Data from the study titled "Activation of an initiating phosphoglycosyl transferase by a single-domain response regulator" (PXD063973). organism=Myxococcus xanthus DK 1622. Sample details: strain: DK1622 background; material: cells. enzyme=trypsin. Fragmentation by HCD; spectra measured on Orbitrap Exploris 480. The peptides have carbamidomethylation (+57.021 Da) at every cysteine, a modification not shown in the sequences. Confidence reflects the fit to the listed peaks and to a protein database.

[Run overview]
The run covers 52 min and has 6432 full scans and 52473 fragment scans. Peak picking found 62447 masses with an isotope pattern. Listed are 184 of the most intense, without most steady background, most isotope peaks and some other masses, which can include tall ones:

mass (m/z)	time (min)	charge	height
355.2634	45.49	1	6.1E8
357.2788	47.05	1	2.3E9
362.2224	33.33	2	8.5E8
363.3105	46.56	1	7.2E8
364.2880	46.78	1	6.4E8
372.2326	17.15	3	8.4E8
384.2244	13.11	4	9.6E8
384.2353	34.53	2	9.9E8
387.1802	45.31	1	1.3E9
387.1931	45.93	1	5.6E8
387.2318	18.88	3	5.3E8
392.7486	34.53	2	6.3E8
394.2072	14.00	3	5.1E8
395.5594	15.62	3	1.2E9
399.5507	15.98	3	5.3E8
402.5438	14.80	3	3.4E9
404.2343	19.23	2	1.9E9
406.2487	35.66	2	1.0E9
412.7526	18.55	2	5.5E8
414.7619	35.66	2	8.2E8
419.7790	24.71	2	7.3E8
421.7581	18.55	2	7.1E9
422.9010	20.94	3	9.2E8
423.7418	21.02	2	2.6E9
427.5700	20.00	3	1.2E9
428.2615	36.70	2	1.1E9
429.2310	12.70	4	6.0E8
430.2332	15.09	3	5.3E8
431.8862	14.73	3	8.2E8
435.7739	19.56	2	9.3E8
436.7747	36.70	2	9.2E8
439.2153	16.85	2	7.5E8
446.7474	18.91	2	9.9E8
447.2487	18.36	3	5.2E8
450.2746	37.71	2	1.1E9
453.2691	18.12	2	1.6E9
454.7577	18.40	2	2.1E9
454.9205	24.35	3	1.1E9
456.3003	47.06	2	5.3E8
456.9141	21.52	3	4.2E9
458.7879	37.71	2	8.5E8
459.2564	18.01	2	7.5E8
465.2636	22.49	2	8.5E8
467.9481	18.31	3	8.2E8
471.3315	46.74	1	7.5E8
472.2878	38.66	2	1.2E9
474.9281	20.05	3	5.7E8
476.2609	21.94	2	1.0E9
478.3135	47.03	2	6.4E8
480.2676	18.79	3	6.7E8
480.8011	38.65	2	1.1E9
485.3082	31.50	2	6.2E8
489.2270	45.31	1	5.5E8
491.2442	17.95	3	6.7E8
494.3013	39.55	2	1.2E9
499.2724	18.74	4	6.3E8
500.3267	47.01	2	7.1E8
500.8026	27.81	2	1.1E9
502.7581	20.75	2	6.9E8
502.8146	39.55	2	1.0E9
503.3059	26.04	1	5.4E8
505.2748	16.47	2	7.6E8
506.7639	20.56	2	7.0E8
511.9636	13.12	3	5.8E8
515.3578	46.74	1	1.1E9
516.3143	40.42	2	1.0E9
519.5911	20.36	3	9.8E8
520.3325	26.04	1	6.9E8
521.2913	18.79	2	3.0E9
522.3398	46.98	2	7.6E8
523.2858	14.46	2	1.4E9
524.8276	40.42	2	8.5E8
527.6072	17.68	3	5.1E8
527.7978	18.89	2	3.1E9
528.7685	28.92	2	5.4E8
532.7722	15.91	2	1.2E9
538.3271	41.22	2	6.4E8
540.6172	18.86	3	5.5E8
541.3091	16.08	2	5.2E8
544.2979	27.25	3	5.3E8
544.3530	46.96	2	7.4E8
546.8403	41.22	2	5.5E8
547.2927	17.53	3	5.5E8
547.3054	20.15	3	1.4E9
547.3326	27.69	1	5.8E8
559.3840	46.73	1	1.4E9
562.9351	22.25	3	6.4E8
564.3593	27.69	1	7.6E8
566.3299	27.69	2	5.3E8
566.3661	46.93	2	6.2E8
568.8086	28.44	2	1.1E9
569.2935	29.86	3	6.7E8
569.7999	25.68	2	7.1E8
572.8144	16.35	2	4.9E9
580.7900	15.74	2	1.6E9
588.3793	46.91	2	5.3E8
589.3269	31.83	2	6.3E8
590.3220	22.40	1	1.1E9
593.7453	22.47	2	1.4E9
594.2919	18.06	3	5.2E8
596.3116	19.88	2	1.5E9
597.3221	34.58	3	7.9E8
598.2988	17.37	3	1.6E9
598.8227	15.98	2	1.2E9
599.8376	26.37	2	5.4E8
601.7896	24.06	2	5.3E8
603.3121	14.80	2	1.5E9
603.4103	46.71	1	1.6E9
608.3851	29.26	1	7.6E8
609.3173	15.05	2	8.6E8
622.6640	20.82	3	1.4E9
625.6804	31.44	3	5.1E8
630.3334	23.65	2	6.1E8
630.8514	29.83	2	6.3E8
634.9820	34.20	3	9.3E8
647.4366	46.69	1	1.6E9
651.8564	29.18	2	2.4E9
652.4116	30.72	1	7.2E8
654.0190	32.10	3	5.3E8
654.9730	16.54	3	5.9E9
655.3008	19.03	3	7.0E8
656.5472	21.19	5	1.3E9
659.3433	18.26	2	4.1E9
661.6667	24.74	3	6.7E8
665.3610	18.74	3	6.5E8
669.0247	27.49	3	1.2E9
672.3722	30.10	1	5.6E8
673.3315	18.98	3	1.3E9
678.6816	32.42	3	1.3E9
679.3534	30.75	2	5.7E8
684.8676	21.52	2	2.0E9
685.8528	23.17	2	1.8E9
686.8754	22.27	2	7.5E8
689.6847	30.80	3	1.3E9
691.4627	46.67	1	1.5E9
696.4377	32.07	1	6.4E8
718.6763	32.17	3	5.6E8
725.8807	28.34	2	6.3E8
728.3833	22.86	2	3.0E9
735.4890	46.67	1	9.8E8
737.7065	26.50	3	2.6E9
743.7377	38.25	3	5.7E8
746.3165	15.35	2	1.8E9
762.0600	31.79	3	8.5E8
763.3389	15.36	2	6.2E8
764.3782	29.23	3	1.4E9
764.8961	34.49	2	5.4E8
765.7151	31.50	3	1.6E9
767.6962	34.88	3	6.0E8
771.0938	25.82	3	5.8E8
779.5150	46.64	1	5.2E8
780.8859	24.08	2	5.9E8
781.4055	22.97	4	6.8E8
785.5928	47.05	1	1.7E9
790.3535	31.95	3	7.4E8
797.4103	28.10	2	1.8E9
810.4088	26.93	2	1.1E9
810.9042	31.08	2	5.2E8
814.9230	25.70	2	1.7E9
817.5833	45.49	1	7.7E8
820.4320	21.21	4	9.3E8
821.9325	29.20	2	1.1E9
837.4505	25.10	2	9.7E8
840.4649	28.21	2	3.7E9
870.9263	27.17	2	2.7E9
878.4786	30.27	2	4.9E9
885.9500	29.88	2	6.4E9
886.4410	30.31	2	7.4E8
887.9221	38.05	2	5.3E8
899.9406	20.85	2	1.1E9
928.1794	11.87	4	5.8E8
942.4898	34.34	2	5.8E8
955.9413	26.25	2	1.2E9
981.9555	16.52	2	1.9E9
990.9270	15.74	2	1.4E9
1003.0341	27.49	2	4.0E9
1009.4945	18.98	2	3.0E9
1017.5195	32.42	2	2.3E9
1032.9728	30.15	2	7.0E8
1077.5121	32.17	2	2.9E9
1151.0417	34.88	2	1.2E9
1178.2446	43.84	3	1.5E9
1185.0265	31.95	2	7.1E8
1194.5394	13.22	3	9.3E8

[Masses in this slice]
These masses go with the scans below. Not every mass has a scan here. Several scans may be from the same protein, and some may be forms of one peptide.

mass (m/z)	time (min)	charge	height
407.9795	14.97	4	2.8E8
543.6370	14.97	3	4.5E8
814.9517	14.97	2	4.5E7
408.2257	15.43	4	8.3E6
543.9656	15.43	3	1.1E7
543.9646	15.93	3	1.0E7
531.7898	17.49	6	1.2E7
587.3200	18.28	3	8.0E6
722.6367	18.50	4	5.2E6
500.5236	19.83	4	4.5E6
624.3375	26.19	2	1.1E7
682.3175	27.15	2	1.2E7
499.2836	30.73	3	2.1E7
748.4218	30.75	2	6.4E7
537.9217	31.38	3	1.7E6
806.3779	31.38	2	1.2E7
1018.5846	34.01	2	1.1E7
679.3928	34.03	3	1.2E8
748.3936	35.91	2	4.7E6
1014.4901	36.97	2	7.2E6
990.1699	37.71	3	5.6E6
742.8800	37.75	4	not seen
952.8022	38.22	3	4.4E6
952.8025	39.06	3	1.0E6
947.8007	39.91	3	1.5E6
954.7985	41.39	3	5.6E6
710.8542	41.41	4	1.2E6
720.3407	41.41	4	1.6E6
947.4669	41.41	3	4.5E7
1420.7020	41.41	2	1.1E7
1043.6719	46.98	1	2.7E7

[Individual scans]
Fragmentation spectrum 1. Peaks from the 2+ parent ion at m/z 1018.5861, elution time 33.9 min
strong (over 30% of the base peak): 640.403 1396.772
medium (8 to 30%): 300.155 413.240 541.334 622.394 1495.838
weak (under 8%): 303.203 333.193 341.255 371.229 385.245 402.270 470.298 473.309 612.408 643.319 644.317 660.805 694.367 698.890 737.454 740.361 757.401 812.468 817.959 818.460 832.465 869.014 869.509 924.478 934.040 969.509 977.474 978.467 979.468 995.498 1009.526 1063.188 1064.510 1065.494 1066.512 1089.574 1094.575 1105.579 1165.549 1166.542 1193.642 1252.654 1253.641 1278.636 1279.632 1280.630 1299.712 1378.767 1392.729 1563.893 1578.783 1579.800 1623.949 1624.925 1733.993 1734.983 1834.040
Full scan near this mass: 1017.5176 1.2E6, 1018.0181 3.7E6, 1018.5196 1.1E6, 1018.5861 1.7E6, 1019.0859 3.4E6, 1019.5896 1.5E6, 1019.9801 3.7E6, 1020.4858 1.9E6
Rank 1: AVEIKVPPLGESITEAVVGK
Reliability: 0.90
Other candidates: none close
Protein: Dihydrolipoyllysine-residue succinyltransferase component of 2-oxoglutarate dehydrogenase complex (sucB, Q1CZK2)
Interpreted peaks: y3 = 303.20; y4 = 402.27; y5 = 473.31; y11 = 1089.57; y13 = 1299.71; y14 = 1396.77; y14^2 = 698.89; y15 = 1495.84; y16 = 1623.95; y16^2 = 812.47; y17^2 = 869.01; b3 = 300.16; b4 = 413.24; b5 = 541.33; b6 = 640.40; b7 = 737.45; b16^2 = 817.96; b17 = 1733.99; y4-NH3 = 385.25; y14-H2O = 1378.77; b6-H2O = 622.39; a6 = 612.41; IKV internal = 341.26; EIK internal = 371.23; VEIK internal = 470.30; b16^2+i = 818.46; y17^2+i = 869.51; b17+i = 1734.98
Probably co-isolated: INTQWLLTSGTTEANAWK, charge 2, m/z 1017.52; its peaks: y2 = 333.19; b5 = 643.32; y9 = 977.47; y11 = 1165.55; y12 = 1278.64

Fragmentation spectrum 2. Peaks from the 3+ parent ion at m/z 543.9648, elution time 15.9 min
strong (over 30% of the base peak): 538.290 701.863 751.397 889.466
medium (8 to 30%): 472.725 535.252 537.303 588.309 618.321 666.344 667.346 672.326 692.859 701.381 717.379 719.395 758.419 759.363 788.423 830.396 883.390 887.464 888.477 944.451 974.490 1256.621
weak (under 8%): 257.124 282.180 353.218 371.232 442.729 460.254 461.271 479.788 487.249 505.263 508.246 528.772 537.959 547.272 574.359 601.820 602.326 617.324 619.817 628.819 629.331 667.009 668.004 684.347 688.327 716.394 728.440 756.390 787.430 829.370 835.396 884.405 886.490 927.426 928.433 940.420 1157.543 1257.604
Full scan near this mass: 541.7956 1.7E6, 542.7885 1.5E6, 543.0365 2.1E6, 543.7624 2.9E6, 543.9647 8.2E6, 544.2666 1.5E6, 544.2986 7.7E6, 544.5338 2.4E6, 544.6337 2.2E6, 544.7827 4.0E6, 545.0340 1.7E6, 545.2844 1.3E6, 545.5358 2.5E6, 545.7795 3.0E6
Rank 1: KVAEEN(deam)RLDISQVK
Reliability: 0.99
Other candidates: none close
Protein: Dihydrolipoyllysine-residue succinyltransferase component of 2-oxoglutarate dehydrogenase complex (sucB, Q1CZK2)
Interpreted peaks: y4 = 461.27; y5 = 574.36; y8^2 = 479.79; y9^2 = 537.30; y10^2 = 601.82; y11^2 = 666.34; y12^2 = 701.86; y13^2 = 751.40; b6 = 672.33; b9^2 = 528.77; b11^2 = 628.82; b12^2 = 692.86; b3-NH3 = 282.18; b11-H2O^2 = 619.82; b12-NH3^2 = 684.35; parent-H2O^3 = 537.96; parent-NH3^3 = 538.29

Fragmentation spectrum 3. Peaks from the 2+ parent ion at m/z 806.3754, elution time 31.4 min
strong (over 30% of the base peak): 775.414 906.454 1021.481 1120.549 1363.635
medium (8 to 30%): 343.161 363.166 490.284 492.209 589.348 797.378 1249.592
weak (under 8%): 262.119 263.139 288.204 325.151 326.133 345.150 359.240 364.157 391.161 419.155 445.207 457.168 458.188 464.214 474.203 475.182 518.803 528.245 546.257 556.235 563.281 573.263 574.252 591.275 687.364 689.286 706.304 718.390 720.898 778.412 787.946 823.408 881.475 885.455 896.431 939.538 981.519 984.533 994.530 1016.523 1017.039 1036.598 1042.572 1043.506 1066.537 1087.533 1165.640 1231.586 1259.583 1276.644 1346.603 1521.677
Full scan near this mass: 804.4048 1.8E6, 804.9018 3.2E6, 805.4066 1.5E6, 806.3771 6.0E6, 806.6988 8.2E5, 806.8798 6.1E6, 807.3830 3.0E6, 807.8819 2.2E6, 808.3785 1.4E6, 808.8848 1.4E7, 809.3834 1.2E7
Rank 1: TFNEVDMGEVMALR
Reliability: 0.99
Other candidates: none close
Protein: Dihydrolipoyllysine-residue succinyltransferase component of 2-oxoglutarate dehydrogenase complex (sucB, Q1CZK2)
Interpreted peaks: y2 = 288.20; y3 = 359.24; y4 = 490.28; y5 = 589.35; y6 = 718.39; y7 = 775.41; y8 = 906.45; y9 = 1021.48; y10 = 1120.55; y11 = 1249.59; y12 = 1363.64; b3 = 363.17; b4 = 492.21; b5 = 591.28; b6 = 706.30; y11-H2O = 1231.59; y12-NH3 = 1346.60; b4-H2O = 474.20; b4-NH3 = 475.18; b5-H2O = 573.26; b5-NH3 = 574.25; a4 = 464.21; a5 = 563.28; parent-H2O^2 = 797.38; FN internal = 262.12; NEV-H2O internal = 325.15; NEV internal = 343.16; FNE internal = 391.16; NEVD internal = 458.19

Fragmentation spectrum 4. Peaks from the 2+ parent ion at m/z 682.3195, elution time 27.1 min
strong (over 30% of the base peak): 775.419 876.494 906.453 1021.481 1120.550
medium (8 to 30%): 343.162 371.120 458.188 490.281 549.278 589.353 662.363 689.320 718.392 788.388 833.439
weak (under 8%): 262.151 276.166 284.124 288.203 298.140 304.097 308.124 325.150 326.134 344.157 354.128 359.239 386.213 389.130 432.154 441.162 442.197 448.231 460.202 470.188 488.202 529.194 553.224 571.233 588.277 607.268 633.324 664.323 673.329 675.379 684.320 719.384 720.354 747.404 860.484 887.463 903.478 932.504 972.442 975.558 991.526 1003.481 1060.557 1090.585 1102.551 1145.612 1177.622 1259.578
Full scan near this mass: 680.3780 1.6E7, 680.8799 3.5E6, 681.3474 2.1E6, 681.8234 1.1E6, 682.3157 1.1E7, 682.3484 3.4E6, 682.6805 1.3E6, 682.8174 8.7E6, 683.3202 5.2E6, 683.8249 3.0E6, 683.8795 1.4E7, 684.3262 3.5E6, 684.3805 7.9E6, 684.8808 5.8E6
Compared with scan 3, the neutral mass is about 248.11 Da lighter. The peaks in common include that scan's y3, y4, y5, y6, y7, y8, y9 and y10. Shifted by that mass: scan 3's b5 to 343.16 (b3 here), b6 to 458.19 (b4 here).
Rank 1: NEVDMGEVMALR
Reliability: 0.99
Other candidates: none close
Protein: Dihydrolipoyllysine-residue succinyltransferase component of 2-oxoglutarate dehydrogenase complex (sucB, Q1CZK2)
Interpreted peaks: y2 = 288.20; y3 = 359.24; y4 = 490.28; y5 = 589.35; y6 = 718.39; y7 = 775.42; y8 = 906.45; y9 = 1021.48; y10 = 1120.55; b3 = 343.16; b4 = 458.19; b3-H2O = 325.15; b3-NH3 = 326.13; b4-NH3 = 441.16; DMG internal = 304.10

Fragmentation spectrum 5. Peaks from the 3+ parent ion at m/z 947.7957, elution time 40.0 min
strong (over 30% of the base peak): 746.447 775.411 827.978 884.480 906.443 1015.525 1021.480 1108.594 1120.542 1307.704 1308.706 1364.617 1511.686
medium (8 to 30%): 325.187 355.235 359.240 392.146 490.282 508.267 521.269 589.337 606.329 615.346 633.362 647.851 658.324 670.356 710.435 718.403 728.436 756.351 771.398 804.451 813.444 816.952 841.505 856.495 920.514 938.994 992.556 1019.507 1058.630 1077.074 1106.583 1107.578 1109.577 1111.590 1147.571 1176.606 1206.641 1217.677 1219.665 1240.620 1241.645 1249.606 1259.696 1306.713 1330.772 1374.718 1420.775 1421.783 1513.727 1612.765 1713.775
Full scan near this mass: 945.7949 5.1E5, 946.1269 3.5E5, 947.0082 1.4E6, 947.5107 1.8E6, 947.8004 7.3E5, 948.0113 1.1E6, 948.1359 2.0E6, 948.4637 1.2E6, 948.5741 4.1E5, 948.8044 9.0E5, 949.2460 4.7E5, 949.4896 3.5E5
Relative to scan 3, this peptide measures about 1229.63 Da heavier. Shared peaks include that scan's y3, y4, y6, y7, y8, y9, y10 and y11.
Rank 1: LIQAQSTAAMLTTFN(deam)EVDMGEVMALR
Reliability: 0.99
Other candidates: none close
Protein: Dihydrolipoyllysine-residue succinyltransferase component of 2-oxoglutarate dehydrogenase complex (sucB, Q1CZK2)
Interpreted peaks: y3 = 359.24; y4 = 490.28; y6 = 718.40; y7 = 775.41; y8 = 906.44; y9 = 1021.48; y10 = 1120.54; y11 = 1249.61; y12 = 1364.62; y13 = 1511.69; y13^2 = 756.35; y14 = 1612.77; y15 = 1713.78; b3 = 355.24; b8 = 813.44; b9 = 884.48; b10 = 1015.53; b11-NH3 = 1111.59; FN(deam)E internal = 392.15

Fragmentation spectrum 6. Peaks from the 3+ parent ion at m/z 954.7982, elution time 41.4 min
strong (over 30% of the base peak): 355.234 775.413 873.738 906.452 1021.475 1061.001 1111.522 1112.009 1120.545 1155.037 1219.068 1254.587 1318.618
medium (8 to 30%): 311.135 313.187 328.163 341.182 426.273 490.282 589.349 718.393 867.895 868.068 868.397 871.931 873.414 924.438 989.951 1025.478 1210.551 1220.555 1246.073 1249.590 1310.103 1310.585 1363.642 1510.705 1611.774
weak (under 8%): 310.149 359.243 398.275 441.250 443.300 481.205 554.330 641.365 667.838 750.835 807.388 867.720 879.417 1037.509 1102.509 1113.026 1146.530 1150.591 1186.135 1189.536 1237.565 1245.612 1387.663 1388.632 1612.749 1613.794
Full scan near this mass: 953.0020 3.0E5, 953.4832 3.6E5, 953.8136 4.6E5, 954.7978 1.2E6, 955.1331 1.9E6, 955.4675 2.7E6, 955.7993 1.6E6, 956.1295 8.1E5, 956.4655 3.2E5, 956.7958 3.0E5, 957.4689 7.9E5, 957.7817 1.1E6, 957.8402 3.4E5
Rank 1: unidentified

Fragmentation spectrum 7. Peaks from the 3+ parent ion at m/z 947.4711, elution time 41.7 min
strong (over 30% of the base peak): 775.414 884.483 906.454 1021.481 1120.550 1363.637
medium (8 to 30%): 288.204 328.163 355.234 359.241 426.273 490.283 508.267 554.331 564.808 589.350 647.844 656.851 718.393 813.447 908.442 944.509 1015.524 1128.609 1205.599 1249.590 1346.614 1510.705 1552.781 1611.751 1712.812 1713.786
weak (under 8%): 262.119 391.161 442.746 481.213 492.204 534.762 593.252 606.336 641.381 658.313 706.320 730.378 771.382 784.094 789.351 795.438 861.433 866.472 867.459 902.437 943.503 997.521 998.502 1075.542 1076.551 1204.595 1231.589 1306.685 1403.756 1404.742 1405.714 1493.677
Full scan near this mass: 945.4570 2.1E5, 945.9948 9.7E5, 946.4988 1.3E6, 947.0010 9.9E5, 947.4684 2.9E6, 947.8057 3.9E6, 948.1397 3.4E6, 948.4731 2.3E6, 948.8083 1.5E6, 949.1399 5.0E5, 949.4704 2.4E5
Compared with scan 5, the neutral mass is about 0.97 Da lighter. Shared peaks include scan 5's y3, y4, y6, y7, y8, y9, y10 and y11. Moved by the same mass: scan 5's y12 to 1363.64, y13 to 1510.71, y15 to 1712.81.
Rank 1: LIQAQSTAAMLTTFNEVDMGEVMALR
Reliability: 0.99
Other candidates: none close
Protein: Dihydrolipoyllysine-residue succinyltransferase component of 2-oxoglutarate dehydrogenase complex (sucB, Q1CZK2)
Interpreted peaks: y2 = 288.20; y3 = 359.24; y4 = 490.28; y5 = 589.35; y6 = 718.39; y7 = 775.41; y8 = 906.45; y9 = 1021.48; y10 = 1120.55; y11 = 1249.59; y12 = 1363.64; y13 = 1510.71; y14 = 1611.75; y15 = 1712.81; b3 = 355.23; b4 = 426.27; b5 = 554.33; b8 = 813.45; b9 = 884.48; b10 = 1015.52; b11 = 1128.61; y11-H2O = 1231.59; y12-NH3 = 1346.61; y13-NH3 = 1493.68; b8-H2O = 795.44; b9-H2O = 866.47; b9-NH3 = 867.46; b10-H2O = 997.52; b10-NH3 = 998.50; FN internal = 262.12; QAQ internal = 328.16; FNE internal = 391.16

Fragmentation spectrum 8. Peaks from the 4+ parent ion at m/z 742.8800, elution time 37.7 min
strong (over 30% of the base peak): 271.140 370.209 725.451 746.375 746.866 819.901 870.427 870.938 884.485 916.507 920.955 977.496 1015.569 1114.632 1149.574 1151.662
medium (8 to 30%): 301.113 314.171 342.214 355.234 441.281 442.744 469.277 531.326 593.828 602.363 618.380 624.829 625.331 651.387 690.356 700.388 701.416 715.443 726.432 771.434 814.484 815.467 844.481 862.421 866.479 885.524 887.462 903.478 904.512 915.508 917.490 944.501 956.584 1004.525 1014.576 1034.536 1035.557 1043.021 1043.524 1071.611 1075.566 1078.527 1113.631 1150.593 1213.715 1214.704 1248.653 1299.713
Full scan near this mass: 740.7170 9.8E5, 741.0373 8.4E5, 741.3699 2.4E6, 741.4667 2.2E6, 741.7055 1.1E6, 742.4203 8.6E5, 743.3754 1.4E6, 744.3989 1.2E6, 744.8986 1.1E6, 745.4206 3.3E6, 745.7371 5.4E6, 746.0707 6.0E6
Compared with scan 7, the neutral mass is about 128.10 Da heavier. Shared peaks include scan 7's b3 and b9. Moved by the same mass: that scan's y4 to 618.38 (y5 here), y8 to 1034.54 (y9 here), y9 to 1149.57 (y10 here), y10 to 1248.65 (y11 here).
Rank 1: LIQAQSTAAMLTTFNEVDMGEVMALRK
Reliability: 0.90
Other candidates: none close
Protein: Dihydrolipoyllysine-residue succinyltransferase component of 2-oxoglutarate dehydrogenase complex (sucB, Q1CZK2)
Interpreted peaks: y5 = 618.38; y9 = 1034.54; y10 = 1149.57; y11 = 1248.65; y11^2 = 624.83; y13^2 = 746.38; y14^2 = 819.90; y15^2 = 870.43; y16^2 = 920.96; y17^2 = 977.50; y18^2 = 1043.02; y19^2 = 1078.53; b3 = 355.23; b9 = 884.49; b9-H2O = 866.48; y11^2+i = 625.33; y18^2+i = 1043.52
Probably co-isolated: GGGVVVVTYPFIFK, charge 2, m/z 741.92; its peaks: b4 = 271.14; b5 = 370.21; b6 = 469.28; y5 = 651.39; y8 = 1014.58; y9 = 1113.63

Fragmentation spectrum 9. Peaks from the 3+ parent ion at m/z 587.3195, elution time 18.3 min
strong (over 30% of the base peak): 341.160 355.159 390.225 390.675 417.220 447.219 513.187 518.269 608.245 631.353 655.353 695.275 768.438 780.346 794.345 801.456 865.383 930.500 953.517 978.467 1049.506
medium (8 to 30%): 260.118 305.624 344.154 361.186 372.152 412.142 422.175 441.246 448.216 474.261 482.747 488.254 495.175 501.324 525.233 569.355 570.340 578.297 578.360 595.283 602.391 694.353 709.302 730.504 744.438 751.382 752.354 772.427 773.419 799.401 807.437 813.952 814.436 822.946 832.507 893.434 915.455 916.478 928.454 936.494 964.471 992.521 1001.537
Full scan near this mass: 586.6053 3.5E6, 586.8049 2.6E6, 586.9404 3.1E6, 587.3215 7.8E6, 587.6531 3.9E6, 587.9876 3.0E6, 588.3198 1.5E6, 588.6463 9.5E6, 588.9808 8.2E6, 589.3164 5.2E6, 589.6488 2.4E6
Rank 1: VHKDDVLGQLNRPATP
Reliability: 0.90
Other candidates: none close
Protein: Dihydrolipoyllysine-residue succinyltransferase component of 2-oxoglutarate dehydrogenase complex (sucB, Q1CZK2)
Interpreted peaks: y6 = 655.35; y7 = 768.44; y9 = 953.52; b5 = 595.28; b6 = 694.35; b7 = 807.44; b9 = 992.52; b14^2 = 772.43; b15^2 = 822.95; y9-NH3 = 936.49; b9-NH3^2 = 488.25; b15-NH3^2 = 814.44

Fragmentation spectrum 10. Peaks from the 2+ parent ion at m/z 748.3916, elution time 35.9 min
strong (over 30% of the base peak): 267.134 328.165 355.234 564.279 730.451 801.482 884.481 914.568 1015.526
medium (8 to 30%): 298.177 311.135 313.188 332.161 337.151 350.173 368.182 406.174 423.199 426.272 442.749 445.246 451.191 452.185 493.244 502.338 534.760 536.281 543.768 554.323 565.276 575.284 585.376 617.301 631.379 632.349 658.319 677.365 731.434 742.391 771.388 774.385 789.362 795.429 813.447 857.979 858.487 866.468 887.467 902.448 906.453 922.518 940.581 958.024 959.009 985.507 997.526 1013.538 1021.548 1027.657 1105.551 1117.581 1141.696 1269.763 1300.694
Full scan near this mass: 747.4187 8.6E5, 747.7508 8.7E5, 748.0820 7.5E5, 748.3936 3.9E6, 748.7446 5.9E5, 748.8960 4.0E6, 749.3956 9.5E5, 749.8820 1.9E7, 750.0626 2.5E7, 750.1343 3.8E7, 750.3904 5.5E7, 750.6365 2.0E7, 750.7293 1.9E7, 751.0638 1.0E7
Against scan 7, this peptide measures about 1344.62 Da lighter. Recurring here: scan 7's b3, b4, b8, b9 and b10. Shifted by that mass: scan 7's y14 to 267.13 (y2 here), y15 to 368.18 (y3 here).
Rank 1: LIQAQSTAAMLTTF
Reliability: 0.99
Other candidates: none close
Protein: Dihydrolipoyllysine-residue succinyltransferase component of 2-oxoglutarate dehydrogenase complex (sucB, Q1CZK2)
Interpreted peaks: y2 = 267.13; y3 = 368.18; b3 = 355.23; b4 = 426.27; b8 = 813.45; b9 = 884.48; b10 = 1015.53; y3-H2O = 350.17; b8-H2O = 795.43; b9-H2O = 866.47; IQA internal = 313.19

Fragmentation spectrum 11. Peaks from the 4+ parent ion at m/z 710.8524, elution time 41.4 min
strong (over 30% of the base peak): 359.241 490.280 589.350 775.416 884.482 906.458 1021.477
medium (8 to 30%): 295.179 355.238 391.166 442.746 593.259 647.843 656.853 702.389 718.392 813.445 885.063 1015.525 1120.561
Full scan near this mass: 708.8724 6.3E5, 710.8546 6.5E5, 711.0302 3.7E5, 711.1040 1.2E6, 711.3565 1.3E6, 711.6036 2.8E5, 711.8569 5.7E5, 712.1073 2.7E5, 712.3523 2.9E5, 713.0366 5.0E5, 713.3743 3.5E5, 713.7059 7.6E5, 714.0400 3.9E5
Same neutral mass as scan 7, at another charge and at about the same time. Shared peaks include that scan's y3, y4, y5, y6, y7, y8, y9 and y10.
Rank 1: LIQAQSTAAMLTTFNEVDMGEVMALR
Reliability: 0.90
Other candidates: none close
Protein: Dihydrolipoyllysine-residue succinyltransferase component of 2-oxoglutarate dehydrogenase complex (sucB, Q1CZK2)
Interpreted peaks: y3 = 359.24; y4 = 490.28; y5 = 589.35; y5^2 = 295.18; y6 = 718.39; y7 = 775.42; y8 = 906.46; y9 = 1021.48; y10 = 1120.56; b3 = 355.24; b8 = 813.45; b9 = 884.48; b10 = 1015.53

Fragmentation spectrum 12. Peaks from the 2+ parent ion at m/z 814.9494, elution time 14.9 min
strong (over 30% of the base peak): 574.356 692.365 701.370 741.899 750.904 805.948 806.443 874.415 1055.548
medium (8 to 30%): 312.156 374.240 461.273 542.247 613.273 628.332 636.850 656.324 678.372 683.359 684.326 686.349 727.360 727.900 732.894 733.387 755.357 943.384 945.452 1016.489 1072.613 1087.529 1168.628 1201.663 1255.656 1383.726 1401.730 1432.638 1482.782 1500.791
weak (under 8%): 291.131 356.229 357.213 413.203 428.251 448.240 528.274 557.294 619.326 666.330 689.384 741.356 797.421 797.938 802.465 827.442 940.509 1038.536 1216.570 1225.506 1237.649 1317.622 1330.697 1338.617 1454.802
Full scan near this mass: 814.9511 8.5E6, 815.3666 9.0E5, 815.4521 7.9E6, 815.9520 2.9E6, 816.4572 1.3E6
Compared with scan 2, the neutral mass is about 0.99 Da lighter. Shared peaks include scan 2's y4 and y5. Moved by the same mass, divided by the ion's charge: that scan's b9^2 to 528.27, b11^2 to 628.33, b12^2 to 692.37, y12^2 to 701.37, y13^2 to 750.90.
Rank 1: KVAEENRLDISQVK
Reliability: 0.99
Other candidates: none close
Protein: Dihydrolipoyllysine-residue succinyltransferase component of 2-oxoglutarate dehydrogenase complex (sucB, Q1CZK2)
Interpreted peaks: y3 = 374.24; y4 = 461.27; y5 = 574.36; y6 = 689.38; y7 = 802.47; y9 = 1072.61; y10 = 1201.66; y11 = 1330.70; y12 = 1401.73; y12^2 = 701.37; y13 = 1500.79; y13^2 = 750.90; b4 = 428.25; b5 = 557.29; b7 = 827.44; b8 = 940.51; b9 = 1055.55; b9^2 = 528.27; b10 = 1168.63; b11 = 1255.66; b11^2 = 628.33; b12 = 1383.73; b12^2 = 692.37; b13 = 1482.78; b13^2 = 741.90; y3-H2O = 356.23; y3-NH3 = 357.21; b9-NH3 = 1038.54; b11-H2O = 1237.65; b11-H2O^2 = 619.33; b12-H2O^2 = 683.36; b13-H2O^2 = 732.89; b13-NH3^2 = 733.39; a13 = 1454.80; parent-H2O^2 = 805.95; parent-NH3^2 = 806.44

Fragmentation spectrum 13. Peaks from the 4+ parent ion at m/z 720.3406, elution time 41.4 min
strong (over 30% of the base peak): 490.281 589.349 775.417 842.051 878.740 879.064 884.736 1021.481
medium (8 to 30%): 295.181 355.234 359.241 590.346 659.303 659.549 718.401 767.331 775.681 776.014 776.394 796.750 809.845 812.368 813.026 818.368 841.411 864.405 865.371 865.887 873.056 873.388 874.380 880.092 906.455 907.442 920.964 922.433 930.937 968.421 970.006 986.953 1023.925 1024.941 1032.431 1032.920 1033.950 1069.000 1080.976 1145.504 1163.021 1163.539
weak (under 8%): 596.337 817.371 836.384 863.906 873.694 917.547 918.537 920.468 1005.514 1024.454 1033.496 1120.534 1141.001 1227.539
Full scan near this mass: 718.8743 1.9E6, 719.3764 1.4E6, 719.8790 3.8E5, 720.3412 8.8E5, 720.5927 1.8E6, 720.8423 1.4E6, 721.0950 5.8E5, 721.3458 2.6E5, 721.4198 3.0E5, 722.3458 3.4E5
Rank 1: LIQAQSTAAMLTTFNEVDMGEVMALR, carrying a potassium ion in place of a proton (+37.956 Da) at an undetermined site
Reliability: 0.40
Other candidates: none close
Protein: Dihydrolipoyllysine-residue succinyltransferase component of 2-oxoglutarate dehydrogenase complex (sucB, Q1CZK2), if the peptide is right
Interpreted peaks: y3 = 359.24; y4 = 490.28; y5 = 589.35; y5^2 = 295.18; y7 = 775.42; y8 = 906.46; y9 = 1021.48; y21^2 = 1163.02; b3 = 355.23; y18-H2O^2 = 1024.45; y18-NH3^2 = 1024.94

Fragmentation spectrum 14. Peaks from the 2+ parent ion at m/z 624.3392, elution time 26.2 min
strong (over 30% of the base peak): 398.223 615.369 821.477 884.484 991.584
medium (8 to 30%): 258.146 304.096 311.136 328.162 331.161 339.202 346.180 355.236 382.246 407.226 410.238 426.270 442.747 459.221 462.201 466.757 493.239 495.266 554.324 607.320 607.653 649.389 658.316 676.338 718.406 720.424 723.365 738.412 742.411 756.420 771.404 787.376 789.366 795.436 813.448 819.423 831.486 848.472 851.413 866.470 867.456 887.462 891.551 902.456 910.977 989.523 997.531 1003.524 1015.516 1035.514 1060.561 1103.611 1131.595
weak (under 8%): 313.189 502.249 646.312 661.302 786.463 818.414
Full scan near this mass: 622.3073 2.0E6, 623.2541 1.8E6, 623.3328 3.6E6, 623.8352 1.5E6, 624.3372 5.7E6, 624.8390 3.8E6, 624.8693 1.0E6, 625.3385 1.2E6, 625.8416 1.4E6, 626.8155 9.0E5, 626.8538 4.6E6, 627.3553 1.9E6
Relative to scan 10, this peptide measures about 248.10 Da lighter. Shared peaks include scan 10's b3, b4, b8, b9 and b10.
Rank 1: LIQAQSTAAMLT
Reliability: 0.99
Other candidates: none close
Protein: Dihydrolipoyllysine-residue succinyltransferase component of 2-oxoglutarate dehydrogenase complex (sucB, Q1CZK2)
Interpreted peaks: y6 = 607.32; b3 = 355.24; b4 = 426.27; b5 = 554.32; b7 = 742.41; b8 = 813.45; b9 = 884.48; b10 = 1015.52; y3-H2O = 346.18; y7-H2O = 676.34; b8-H2O = 795.44; b9-H2O = 866.47; b9-NH3 = 867.46; b10-H2O = 997.53; IQA internal = 313.19; QAQ internal = 328.16; STAA internal = 331.16

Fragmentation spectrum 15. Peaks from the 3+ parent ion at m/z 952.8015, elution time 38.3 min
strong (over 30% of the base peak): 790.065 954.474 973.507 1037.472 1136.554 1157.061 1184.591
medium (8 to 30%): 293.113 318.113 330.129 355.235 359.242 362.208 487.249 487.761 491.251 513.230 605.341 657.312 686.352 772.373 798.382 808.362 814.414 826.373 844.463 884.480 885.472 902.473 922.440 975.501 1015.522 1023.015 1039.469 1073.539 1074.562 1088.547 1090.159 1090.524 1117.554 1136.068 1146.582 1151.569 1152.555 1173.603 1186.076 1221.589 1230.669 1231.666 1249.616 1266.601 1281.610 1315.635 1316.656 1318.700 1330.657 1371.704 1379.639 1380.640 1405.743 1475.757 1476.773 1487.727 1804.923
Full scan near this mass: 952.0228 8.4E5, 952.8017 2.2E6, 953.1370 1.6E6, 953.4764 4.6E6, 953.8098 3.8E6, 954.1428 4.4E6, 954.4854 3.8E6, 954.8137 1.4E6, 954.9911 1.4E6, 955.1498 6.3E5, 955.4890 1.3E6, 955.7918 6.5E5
Relative to scan 7, this peptide measures about 15.99 Da heavier. Recurring here: that scan's b3, b9, b10 and y3. Shifted by that mass: scan 7's y5 to 605.34, y8 to 922.44, y9 to 1037.47, y10 to 1136.55, y12 to 1379.64.
Rank 1: LIQAQSTAAMLTTFNEVDMGEVM(ox)ALR
Reliability: 0.85
Other candidates: none close
Protein: Dihydrolipoyllysine-residue succinyltransferase component of 2-oxoglutarate dehydrogenase complex (sucB, Q1CZK2)
Interpreted peaks: y3 = 359.24; y5 = 605.34; y8 = 922.44; y9 = 1037.47; y10 = 1136.55; y12 = 1379.64; y24^2 = 1315.64; b3 = 355.24; b9 = 884.48; b10 = 1015.52; y12+i = 1380.64

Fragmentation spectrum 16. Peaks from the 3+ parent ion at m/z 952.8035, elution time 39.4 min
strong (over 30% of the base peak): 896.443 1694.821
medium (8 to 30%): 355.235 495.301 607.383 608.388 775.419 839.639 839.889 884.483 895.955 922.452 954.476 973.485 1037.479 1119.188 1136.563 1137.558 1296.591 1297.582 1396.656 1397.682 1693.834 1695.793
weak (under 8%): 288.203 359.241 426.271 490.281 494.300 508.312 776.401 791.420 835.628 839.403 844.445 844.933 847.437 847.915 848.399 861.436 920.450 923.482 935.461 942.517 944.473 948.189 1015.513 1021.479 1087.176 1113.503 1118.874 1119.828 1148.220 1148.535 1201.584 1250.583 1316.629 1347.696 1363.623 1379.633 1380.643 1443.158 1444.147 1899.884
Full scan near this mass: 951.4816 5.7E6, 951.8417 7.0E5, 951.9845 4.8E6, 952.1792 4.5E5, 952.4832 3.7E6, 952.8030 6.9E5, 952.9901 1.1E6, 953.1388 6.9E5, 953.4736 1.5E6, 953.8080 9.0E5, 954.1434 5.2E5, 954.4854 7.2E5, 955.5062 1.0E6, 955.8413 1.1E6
The same precursor as scan 15. A modification may sit on another residue here, which would move the fragments between the two sites. Shared peaks include scan 15's b3, b9, b10, y3, y8, y9, y10 and y12.
Rank 1: LIQAQSTAAMLTTFNEVDM(ox)GEVMALR
Reliability: 0.90
Other candidates: none close
Protein: Dihydrolipoyllysine-residue succinyltransferase component of 2-oxoglutarate dehydrogenase complex (sucB, Q1CZK2)
Interpreted peaks: y2 = 288.20; y3 = 359.24; y4 = 490.28; y7 = 775.42; y8 = 922.45; y9 = 1037.48; y10 = 1136.56; y12 = 1379.63; b3 = 355.24; b4 = 426.27; b9 = 884.48; b10 = 1015.51; y9-CH4SO = 973.49; y11-CH4SO = 1201.58; y10+i = 1137.56; y12+i = 1380.64

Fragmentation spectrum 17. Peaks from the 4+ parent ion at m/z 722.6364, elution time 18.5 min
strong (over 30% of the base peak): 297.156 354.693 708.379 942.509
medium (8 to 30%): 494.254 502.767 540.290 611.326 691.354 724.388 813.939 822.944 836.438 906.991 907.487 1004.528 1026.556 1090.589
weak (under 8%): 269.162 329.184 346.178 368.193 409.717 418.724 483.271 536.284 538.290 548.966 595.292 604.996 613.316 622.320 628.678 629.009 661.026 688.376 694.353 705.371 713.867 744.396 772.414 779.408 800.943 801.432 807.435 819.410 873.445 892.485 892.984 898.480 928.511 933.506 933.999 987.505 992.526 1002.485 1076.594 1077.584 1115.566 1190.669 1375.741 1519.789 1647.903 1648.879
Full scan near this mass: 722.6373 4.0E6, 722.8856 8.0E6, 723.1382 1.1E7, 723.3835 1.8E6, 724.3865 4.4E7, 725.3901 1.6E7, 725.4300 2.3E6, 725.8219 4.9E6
Compared with scan 9, this peptide measures about 1127.58 Da heavier. Shared peaks include scan 9's b6, b7, b9, b14^2 and b15^2.
Rank 1: VHKDDVLGQLNRPATPAAPAQPAGPRPN
Reliability: 0.99
Other candidates: none close
Protein: Dihydrolipoyllysine-residue succinyltransferase component of 2-oxoglutarate dehydrogenase complex (sucB, Q1CZK2)
Interpreted peaks: y4 = 483.27; y5 = 540.29; y6 = 611.33; y7 = 708.38; y7^2 = 354.69; y8 = 836.44; y8^2 = 418.72; y10 = 1004.53; y10^2 = 502.77; y11^2 = 538.29; b6 = 694.35; b7 = 807.44; b9 = 992.53; b12 = 1375.74; b12^2 = 688.38; b14^2 = 772.41; b15^2 = 822.94; b15^3 = 548.97; b17^2 = 906.99; b17^3 = 605.00; b18^2 = 942.51; b18^3 = 628.68; b19^3 = 661.03; b20^2 = 1026.56; b21^2 = 1090.59; y7-NH3 = 691.35; y7-NH3^2 = 346.18; y8-NH3 = 819.41; y10-NH3 = 987.51; y10-NH3^2 = 494.25; b15-H2O^2 = 813.94; b17-NH3^2 = 898.48; b18-H2O^2 = 933.51; b18-NH3^2 = 934.00; PAQ internal = 297.16; APAQ internal = 368.19; PAAPAQ internal = 536.28; b18^3+i = 629.01; b17^2+i = 907.49

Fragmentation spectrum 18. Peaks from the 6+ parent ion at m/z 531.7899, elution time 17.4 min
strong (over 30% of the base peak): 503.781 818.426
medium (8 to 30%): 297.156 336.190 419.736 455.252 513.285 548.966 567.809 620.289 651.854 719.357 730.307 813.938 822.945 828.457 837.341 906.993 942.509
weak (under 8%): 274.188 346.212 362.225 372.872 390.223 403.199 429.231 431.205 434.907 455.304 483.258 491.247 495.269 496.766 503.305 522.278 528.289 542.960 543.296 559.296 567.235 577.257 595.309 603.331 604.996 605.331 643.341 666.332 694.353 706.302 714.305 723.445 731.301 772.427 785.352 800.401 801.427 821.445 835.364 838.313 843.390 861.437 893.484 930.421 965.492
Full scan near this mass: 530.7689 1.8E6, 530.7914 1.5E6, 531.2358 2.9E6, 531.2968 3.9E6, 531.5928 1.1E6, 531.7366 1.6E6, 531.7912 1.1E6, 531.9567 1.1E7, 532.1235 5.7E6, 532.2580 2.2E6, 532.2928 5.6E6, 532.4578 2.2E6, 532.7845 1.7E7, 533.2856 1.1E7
Relative to scan 17, this peptide measures about 298.18 Da heavier. Recurring here: that scan's b6, b14^2, b15^2, b15^3, b17^2, b17^3 and b18^2. Moved by the same mass, divided by the ion's charge: scan 17's y7^2 to 503.78 (y10^2 here), y8^2 to 567.81 (y11^2 here), y10^2 to 651.85 (y13^2 here).
Rank 1: VHKDDVLGQLNRPATPAAPAQPAGPRPNAAR
Reliability: 0.90
Other candidates: none close
Protein: Dihydrolipoyllysine-residue succinyltransferase component of 2-oxoglutarate dehydrogenase complex (sucB, Q1CZK2)
Interpreted peaks: y5 = 528.29; y8^2 = 419.74; y9^2 = 455.25; y10^2 = 503.78; y10^3 = 336.19; y11^2 = 567.81; y12^2 = 603.33; y13^2 = 651.85; y13^3 = 434.91; b6 = 694.35; b9^2 = 496.77; b14^2 = 772.43; b15^2 = 822.95; b15^3 = 548.97; b17^2 = 906.99; b17^3 = 605.00; b18^2 = 942.51; y8-NH3 = 821.45; y10-NH3^2 = 495.27; y11-NH3^2 = 559.30; y13-NH3^2 = 643.34; b15-H2O^2 = 813.94; PAQ internal = 297.16; b17^3+i = 605.33
Probably co-isolated: VFVVEDQTK, charge 2, m/z 532.78; its peaks: b3 = 346.21; y4 = 491.25; y5 = 620.29; y6 = 719.36; y7 = 818.43; y8 = 965.49

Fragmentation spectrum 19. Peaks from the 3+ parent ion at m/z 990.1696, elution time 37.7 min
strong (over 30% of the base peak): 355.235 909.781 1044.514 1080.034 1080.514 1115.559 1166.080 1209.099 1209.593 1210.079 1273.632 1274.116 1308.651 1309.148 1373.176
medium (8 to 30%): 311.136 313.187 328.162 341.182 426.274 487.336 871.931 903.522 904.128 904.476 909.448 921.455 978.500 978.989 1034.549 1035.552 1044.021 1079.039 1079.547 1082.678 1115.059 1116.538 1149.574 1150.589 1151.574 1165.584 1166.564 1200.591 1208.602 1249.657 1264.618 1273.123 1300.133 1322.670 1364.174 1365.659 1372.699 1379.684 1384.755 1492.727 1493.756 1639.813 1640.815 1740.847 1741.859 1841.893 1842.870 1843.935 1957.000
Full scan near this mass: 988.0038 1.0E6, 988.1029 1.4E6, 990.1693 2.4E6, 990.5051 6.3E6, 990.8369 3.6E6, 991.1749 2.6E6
Same neutral mass as scan 8, in a different charge state and at about the same time. Recurring here: scan 8's b3, y9 and y10.
Rank 1: LIQAQSTAAMLTTFNEVDMGEVMALRK
Reliability: 0.60
Other candidates: none close
Protein: Dihydrolipoyllysine-residue succinyltransferase component of 2-oxoglutarate dehydrogenase complex (sucB, Q1CZK2), if the peptide is right
Interpreted peaks: y4 = 487.34; y8 = 903.52; y9 = 1034.55; y10 = 1149.57; b3 = 355.24; b4 = 426.27

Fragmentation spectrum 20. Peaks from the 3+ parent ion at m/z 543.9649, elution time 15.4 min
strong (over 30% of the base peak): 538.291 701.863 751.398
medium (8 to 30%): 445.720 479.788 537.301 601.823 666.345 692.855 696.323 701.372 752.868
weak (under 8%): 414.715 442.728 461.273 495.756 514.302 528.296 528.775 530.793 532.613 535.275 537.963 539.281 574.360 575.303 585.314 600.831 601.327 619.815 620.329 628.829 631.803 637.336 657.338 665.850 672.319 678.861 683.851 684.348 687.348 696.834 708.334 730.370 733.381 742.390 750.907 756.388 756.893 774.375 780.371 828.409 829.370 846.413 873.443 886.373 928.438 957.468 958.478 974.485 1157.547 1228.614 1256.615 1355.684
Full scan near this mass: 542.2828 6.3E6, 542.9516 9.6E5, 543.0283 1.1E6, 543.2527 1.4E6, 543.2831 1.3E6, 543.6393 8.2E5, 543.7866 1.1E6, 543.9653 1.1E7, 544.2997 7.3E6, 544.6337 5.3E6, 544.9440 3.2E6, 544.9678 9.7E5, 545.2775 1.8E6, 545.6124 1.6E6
The same precursor as scan 2. The peaks in common include that scan's y4, y5, y8^2, y9^2, y10^2, y11^2, y12^2 and y13^2.
Rank 1: KVAEEN(deam)RLDISQVK
Reliability: 0.99
Other candidates: none close
Protein: Dihydrolipoyllysine-residue succinyltransferase component of 2-oxoglutarate dehydrogenase complex (sucB, Q1CZK2)
Interpreted peaks: y4 = 461.27; y5 = 574.36; y8^2 = 479.79; y9^2 = 537.30; y10^2 = 601.82; y11^2 = 666.35; y12^2 = 701.86; y13^2 = 751.40; b6 = 672.32; b7^2 = 414.72; b9^2 = 528.78; b10^2 = 585.31; b11^2 = 628.83; b12^2 = 692.86; b13^2 = 742.39; y9-H2O^2 = 528.30; y11-H2O^2 = 657.34; b5-H2O = 539.28; b12-H2O^2 = 683.85; b12-NH3^2 = 684.35; b13-H2O^2 = 733.38; parent-H2O^3 = 537.96; parent-NH3^3 = 538.29

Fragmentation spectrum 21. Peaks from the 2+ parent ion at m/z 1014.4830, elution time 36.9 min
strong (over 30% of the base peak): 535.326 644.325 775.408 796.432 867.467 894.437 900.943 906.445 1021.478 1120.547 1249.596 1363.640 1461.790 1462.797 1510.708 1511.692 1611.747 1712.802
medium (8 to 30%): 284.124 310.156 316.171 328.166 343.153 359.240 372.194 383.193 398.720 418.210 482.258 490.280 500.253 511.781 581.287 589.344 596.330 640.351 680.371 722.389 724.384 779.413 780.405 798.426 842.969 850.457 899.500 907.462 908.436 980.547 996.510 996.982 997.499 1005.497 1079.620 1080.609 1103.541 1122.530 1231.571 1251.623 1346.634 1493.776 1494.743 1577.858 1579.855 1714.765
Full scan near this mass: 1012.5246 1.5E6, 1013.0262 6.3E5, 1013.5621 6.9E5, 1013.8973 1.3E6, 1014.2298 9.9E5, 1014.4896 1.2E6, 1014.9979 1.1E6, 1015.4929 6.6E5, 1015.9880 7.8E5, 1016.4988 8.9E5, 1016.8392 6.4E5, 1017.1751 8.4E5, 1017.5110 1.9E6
Against scan 3, this peptide measures about 416.22 Da heavier. Recurring here: scan 3's y4, y5, y7, y8, y9, y10, y11 and y12. Moved by the same mass: scan 3's b4 to 908.44 (b8 here), b6 to 1122.53 (b10 here).
Rank 1: AMLTTFNEVDMGEVMALR
Reliability: 0.99
Other candidates: none close
Protein: Dihydrolipoyllysine-residue succinyltransferase component of 2-oxoglutarate dehydrogenase complex (sucB, Q1CZK2)
Interpreted peaks: y3 = 359.24; y4 = 490.28; y5 = 589.34; y7 = 775.41; y8 = 906.45; y9 = 1021.48; y10 = 1120.55; y11 = 1249.60; y12 = 1363.64; y13 = 1510.71; y14 = 1611.75; y15 = 1712.80; b3 = 316.17; b8 = 908.44; b10 = 1122.53; y10-NH3 = 1103.54; y11-H2O = 1231.57; y12-NH3 = 1346.63; b5-H2O = 500.25; parent-H2O^2 = 1005.50

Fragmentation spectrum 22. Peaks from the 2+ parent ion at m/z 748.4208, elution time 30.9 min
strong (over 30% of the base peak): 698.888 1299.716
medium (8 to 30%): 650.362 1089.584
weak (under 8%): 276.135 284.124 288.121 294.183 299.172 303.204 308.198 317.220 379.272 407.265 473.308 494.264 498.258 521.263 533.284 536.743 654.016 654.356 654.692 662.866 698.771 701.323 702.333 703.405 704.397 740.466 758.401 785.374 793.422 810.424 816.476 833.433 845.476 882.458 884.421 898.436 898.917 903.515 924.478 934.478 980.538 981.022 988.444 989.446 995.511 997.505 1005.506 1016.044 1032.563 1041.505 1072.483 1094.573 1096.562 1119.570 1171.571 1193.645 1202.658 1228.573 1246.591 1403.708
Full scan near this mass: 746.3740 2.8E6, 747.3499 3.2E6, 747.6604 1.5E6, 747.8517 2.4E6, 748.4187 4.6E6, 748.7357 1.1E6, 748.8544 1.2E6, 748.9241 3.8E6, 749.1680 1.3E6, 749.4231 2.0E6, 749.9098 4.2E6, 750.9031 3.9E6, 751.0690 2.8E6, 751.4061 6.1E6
Relative to scan 1, this peptide measures about 540.33 Da lighter. Shared peaks include that scan's y3, y5, y11, y13 and y14^2. Moved by the same mass: that scan's b17 to 1193.65 (b12 here).
Rank 1: VPPLGESITEAVVGK
Reliability: 0.99
Other candidates: none close
Protein: Dihydrolipoyllysine-residue succinyltransferase component of 2-oxoglutarate dehydrogenase complex (sucB, Q1CZK2)
Interpreted peaks: y3 = 303.20; y5 = 473.31; y7 = 703.41; y8 = 816.48; y9 = 903.52; y10 = 1032.56; y11 = 1089.58; y12 = 1202.66; y13 = 1299.72; y13^2 = 650.36; y14^2 = 698.89; b3 = 294.18; b4 = 407.27; b11 = 1094.57; b12 = 1193.65; a4 = 379.27; PPL internal = 308.20; PPLGE internal = 494.26

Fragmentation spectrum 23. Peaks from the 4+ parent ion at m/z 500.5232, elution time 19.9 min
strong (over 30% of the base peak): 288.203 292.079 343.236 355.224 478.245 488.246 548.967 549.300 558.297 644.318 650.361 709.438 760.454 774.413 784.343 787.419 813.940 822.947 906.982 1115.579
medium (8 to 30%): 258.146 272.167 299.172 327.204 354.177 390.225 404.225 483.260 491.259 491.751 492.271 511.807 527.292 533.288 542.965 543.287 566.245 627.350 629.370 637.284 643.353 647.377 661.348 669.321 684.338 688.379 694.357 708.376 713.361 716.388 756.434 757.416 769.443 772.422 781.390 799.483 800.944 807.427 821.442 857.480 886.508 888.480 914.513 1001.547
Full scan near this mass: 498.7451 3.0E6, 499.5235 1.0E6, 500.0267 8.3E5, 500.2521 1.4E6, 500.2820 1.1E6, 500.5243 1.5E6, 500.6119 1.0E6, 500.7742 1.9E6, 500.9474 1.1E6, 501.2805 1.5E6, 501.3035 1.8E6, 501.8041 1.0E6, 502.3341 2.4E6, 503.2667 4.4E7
Against scan 9, this peptide measures about 239.13 Da heavier. The peaks in common include that scan's b6, b7, b14^2 and b15^2.
Rank 1: VHKDDVLGQLNRPATPAAP
Reliability: 0.65
Other candidates: none close
Protein: Dihydrolipoyllysine-residue succinyltransferase component of 2-oxoglutarate dehydrogenase complex (sucB, Q1CZK2), if the peptide is right
Interpreted peaks: y3 = 258.15; y6 = 527.29; b6 = 694.36; b7 = 807.43; b7^2 = 404.23; b12^2 = 688.38; b14^2 = 772.42; b15^2 = 822.95; b15^3 = 548.97; b17^2 = 906.98; b9-NH3^2 = 488.25; b15-H2O^2 = 813.94; LGQ internal = 299.17; b15^3+i = 549.30

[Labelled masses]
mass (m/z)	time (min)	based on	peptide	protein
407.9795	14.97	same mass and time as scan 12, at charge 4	KVAEENRLDISQVK	sucB
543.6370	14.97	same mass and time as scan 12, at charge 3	KVAEENRLDISQVK	sucB
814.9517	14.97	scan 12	KVAEENRLDISQVK	sucB
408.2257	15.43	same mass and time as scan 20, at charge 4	KVAEEN(deam)RLDISQVK	sucB
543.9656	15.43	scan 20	KVAEEN(deam)RLDISQVK	sucB
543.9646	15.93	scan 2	KVAEEN(deam)RLDISQVK	sucB
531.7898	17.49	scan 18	VHKDDVLGQLNRPATPAAPAQPAGPRPNAAR	sucB
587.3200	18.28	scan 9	VHKDDVLGQLNRPATP	sucB
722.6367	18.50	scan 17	VHKDDVLGQLNRPATPAAPAQPAGPRPN	sucB
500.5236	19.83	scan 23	VHKDDVLGQLNRPATPAAP (uncertain)	sucB, if the peptide is right
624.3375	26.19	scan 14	LIQAQSTAAMLT	sucB
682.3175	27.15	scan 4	NEVDMGEVMALR	sucB
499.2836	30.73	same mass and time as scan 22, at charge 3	VPPLGESITEAVVGK	sucB
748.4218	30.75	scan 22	VPPLGESITEAVVGK	sucB
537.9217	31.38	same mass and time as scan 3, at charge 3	TFNEVDMGEVMALR	sucB
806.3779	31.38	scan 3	TFNEVDMGEVMALR	sucB
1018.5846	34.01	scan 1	AVEIKVPPLGESITEAVVGK	sucB
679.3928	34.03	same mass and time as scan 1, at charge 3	AVEIKVPPLGESITEAVVGK	sucB
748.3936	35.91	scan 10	LIQAQSTAAMLTTF	sucB
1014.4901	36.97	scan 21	AMLTTFNEVDMGEVMALR	sucB
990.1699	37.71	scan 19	LIQAQSTAAMLTTFNEVDMGEVMALRK (uncertain)	sucB, if the peptide is right
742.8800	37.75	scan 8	LIQAQSTAAMLTTFNEVDMGEVMALRK	sucB
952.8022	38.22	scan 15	LIQAQSTAAMLTTFNEVDMGEVM(ox)ALR	sucB
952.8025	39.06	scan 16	LIQAQSTAAMLTTFNEVDM(ox)GEVMALR	sucB
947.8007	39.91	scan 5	LIQAQSTAAMLTTFN(deam)EVDMGEVMALR	sucB
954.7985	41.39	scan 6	unknown	-
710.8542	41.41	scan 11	LIQAQSTAAMLTTFNEVDMGEVMALR	sucB
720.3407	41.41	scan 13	LIQAQSTAAMLTTFNEVDMGEVMALR with a potassium ion in place of a proton (+37.956 Da); the site is not settled (only a guess)	sucB, if the peptide is right
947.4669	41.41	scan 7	LIQAQSTAAMLTTFNEVDMGEVMALR	sucB
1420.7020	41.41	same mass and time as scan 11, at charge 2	LIQAQSTAAMLTTFNEVDMGEVMALR	sucB
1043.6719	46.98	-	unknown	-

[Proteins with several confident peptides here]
- Scans 1, 2, 3, 4, 5, 7, 8, 9, 10, 11, 12, 14, 15, 16, 17, 18, 20, 21 and 22: 13 peptides of Dihydrolipoyllysine-residue succinyltransferase component of 2-oxoglutarate dehydrogenase complex (sucB, Q1CZK2). These scans cover residues 2-21, 117-130, 138-168 and 185-211 of its 398 residues. Scans 13, 19 and 23 may belong here too.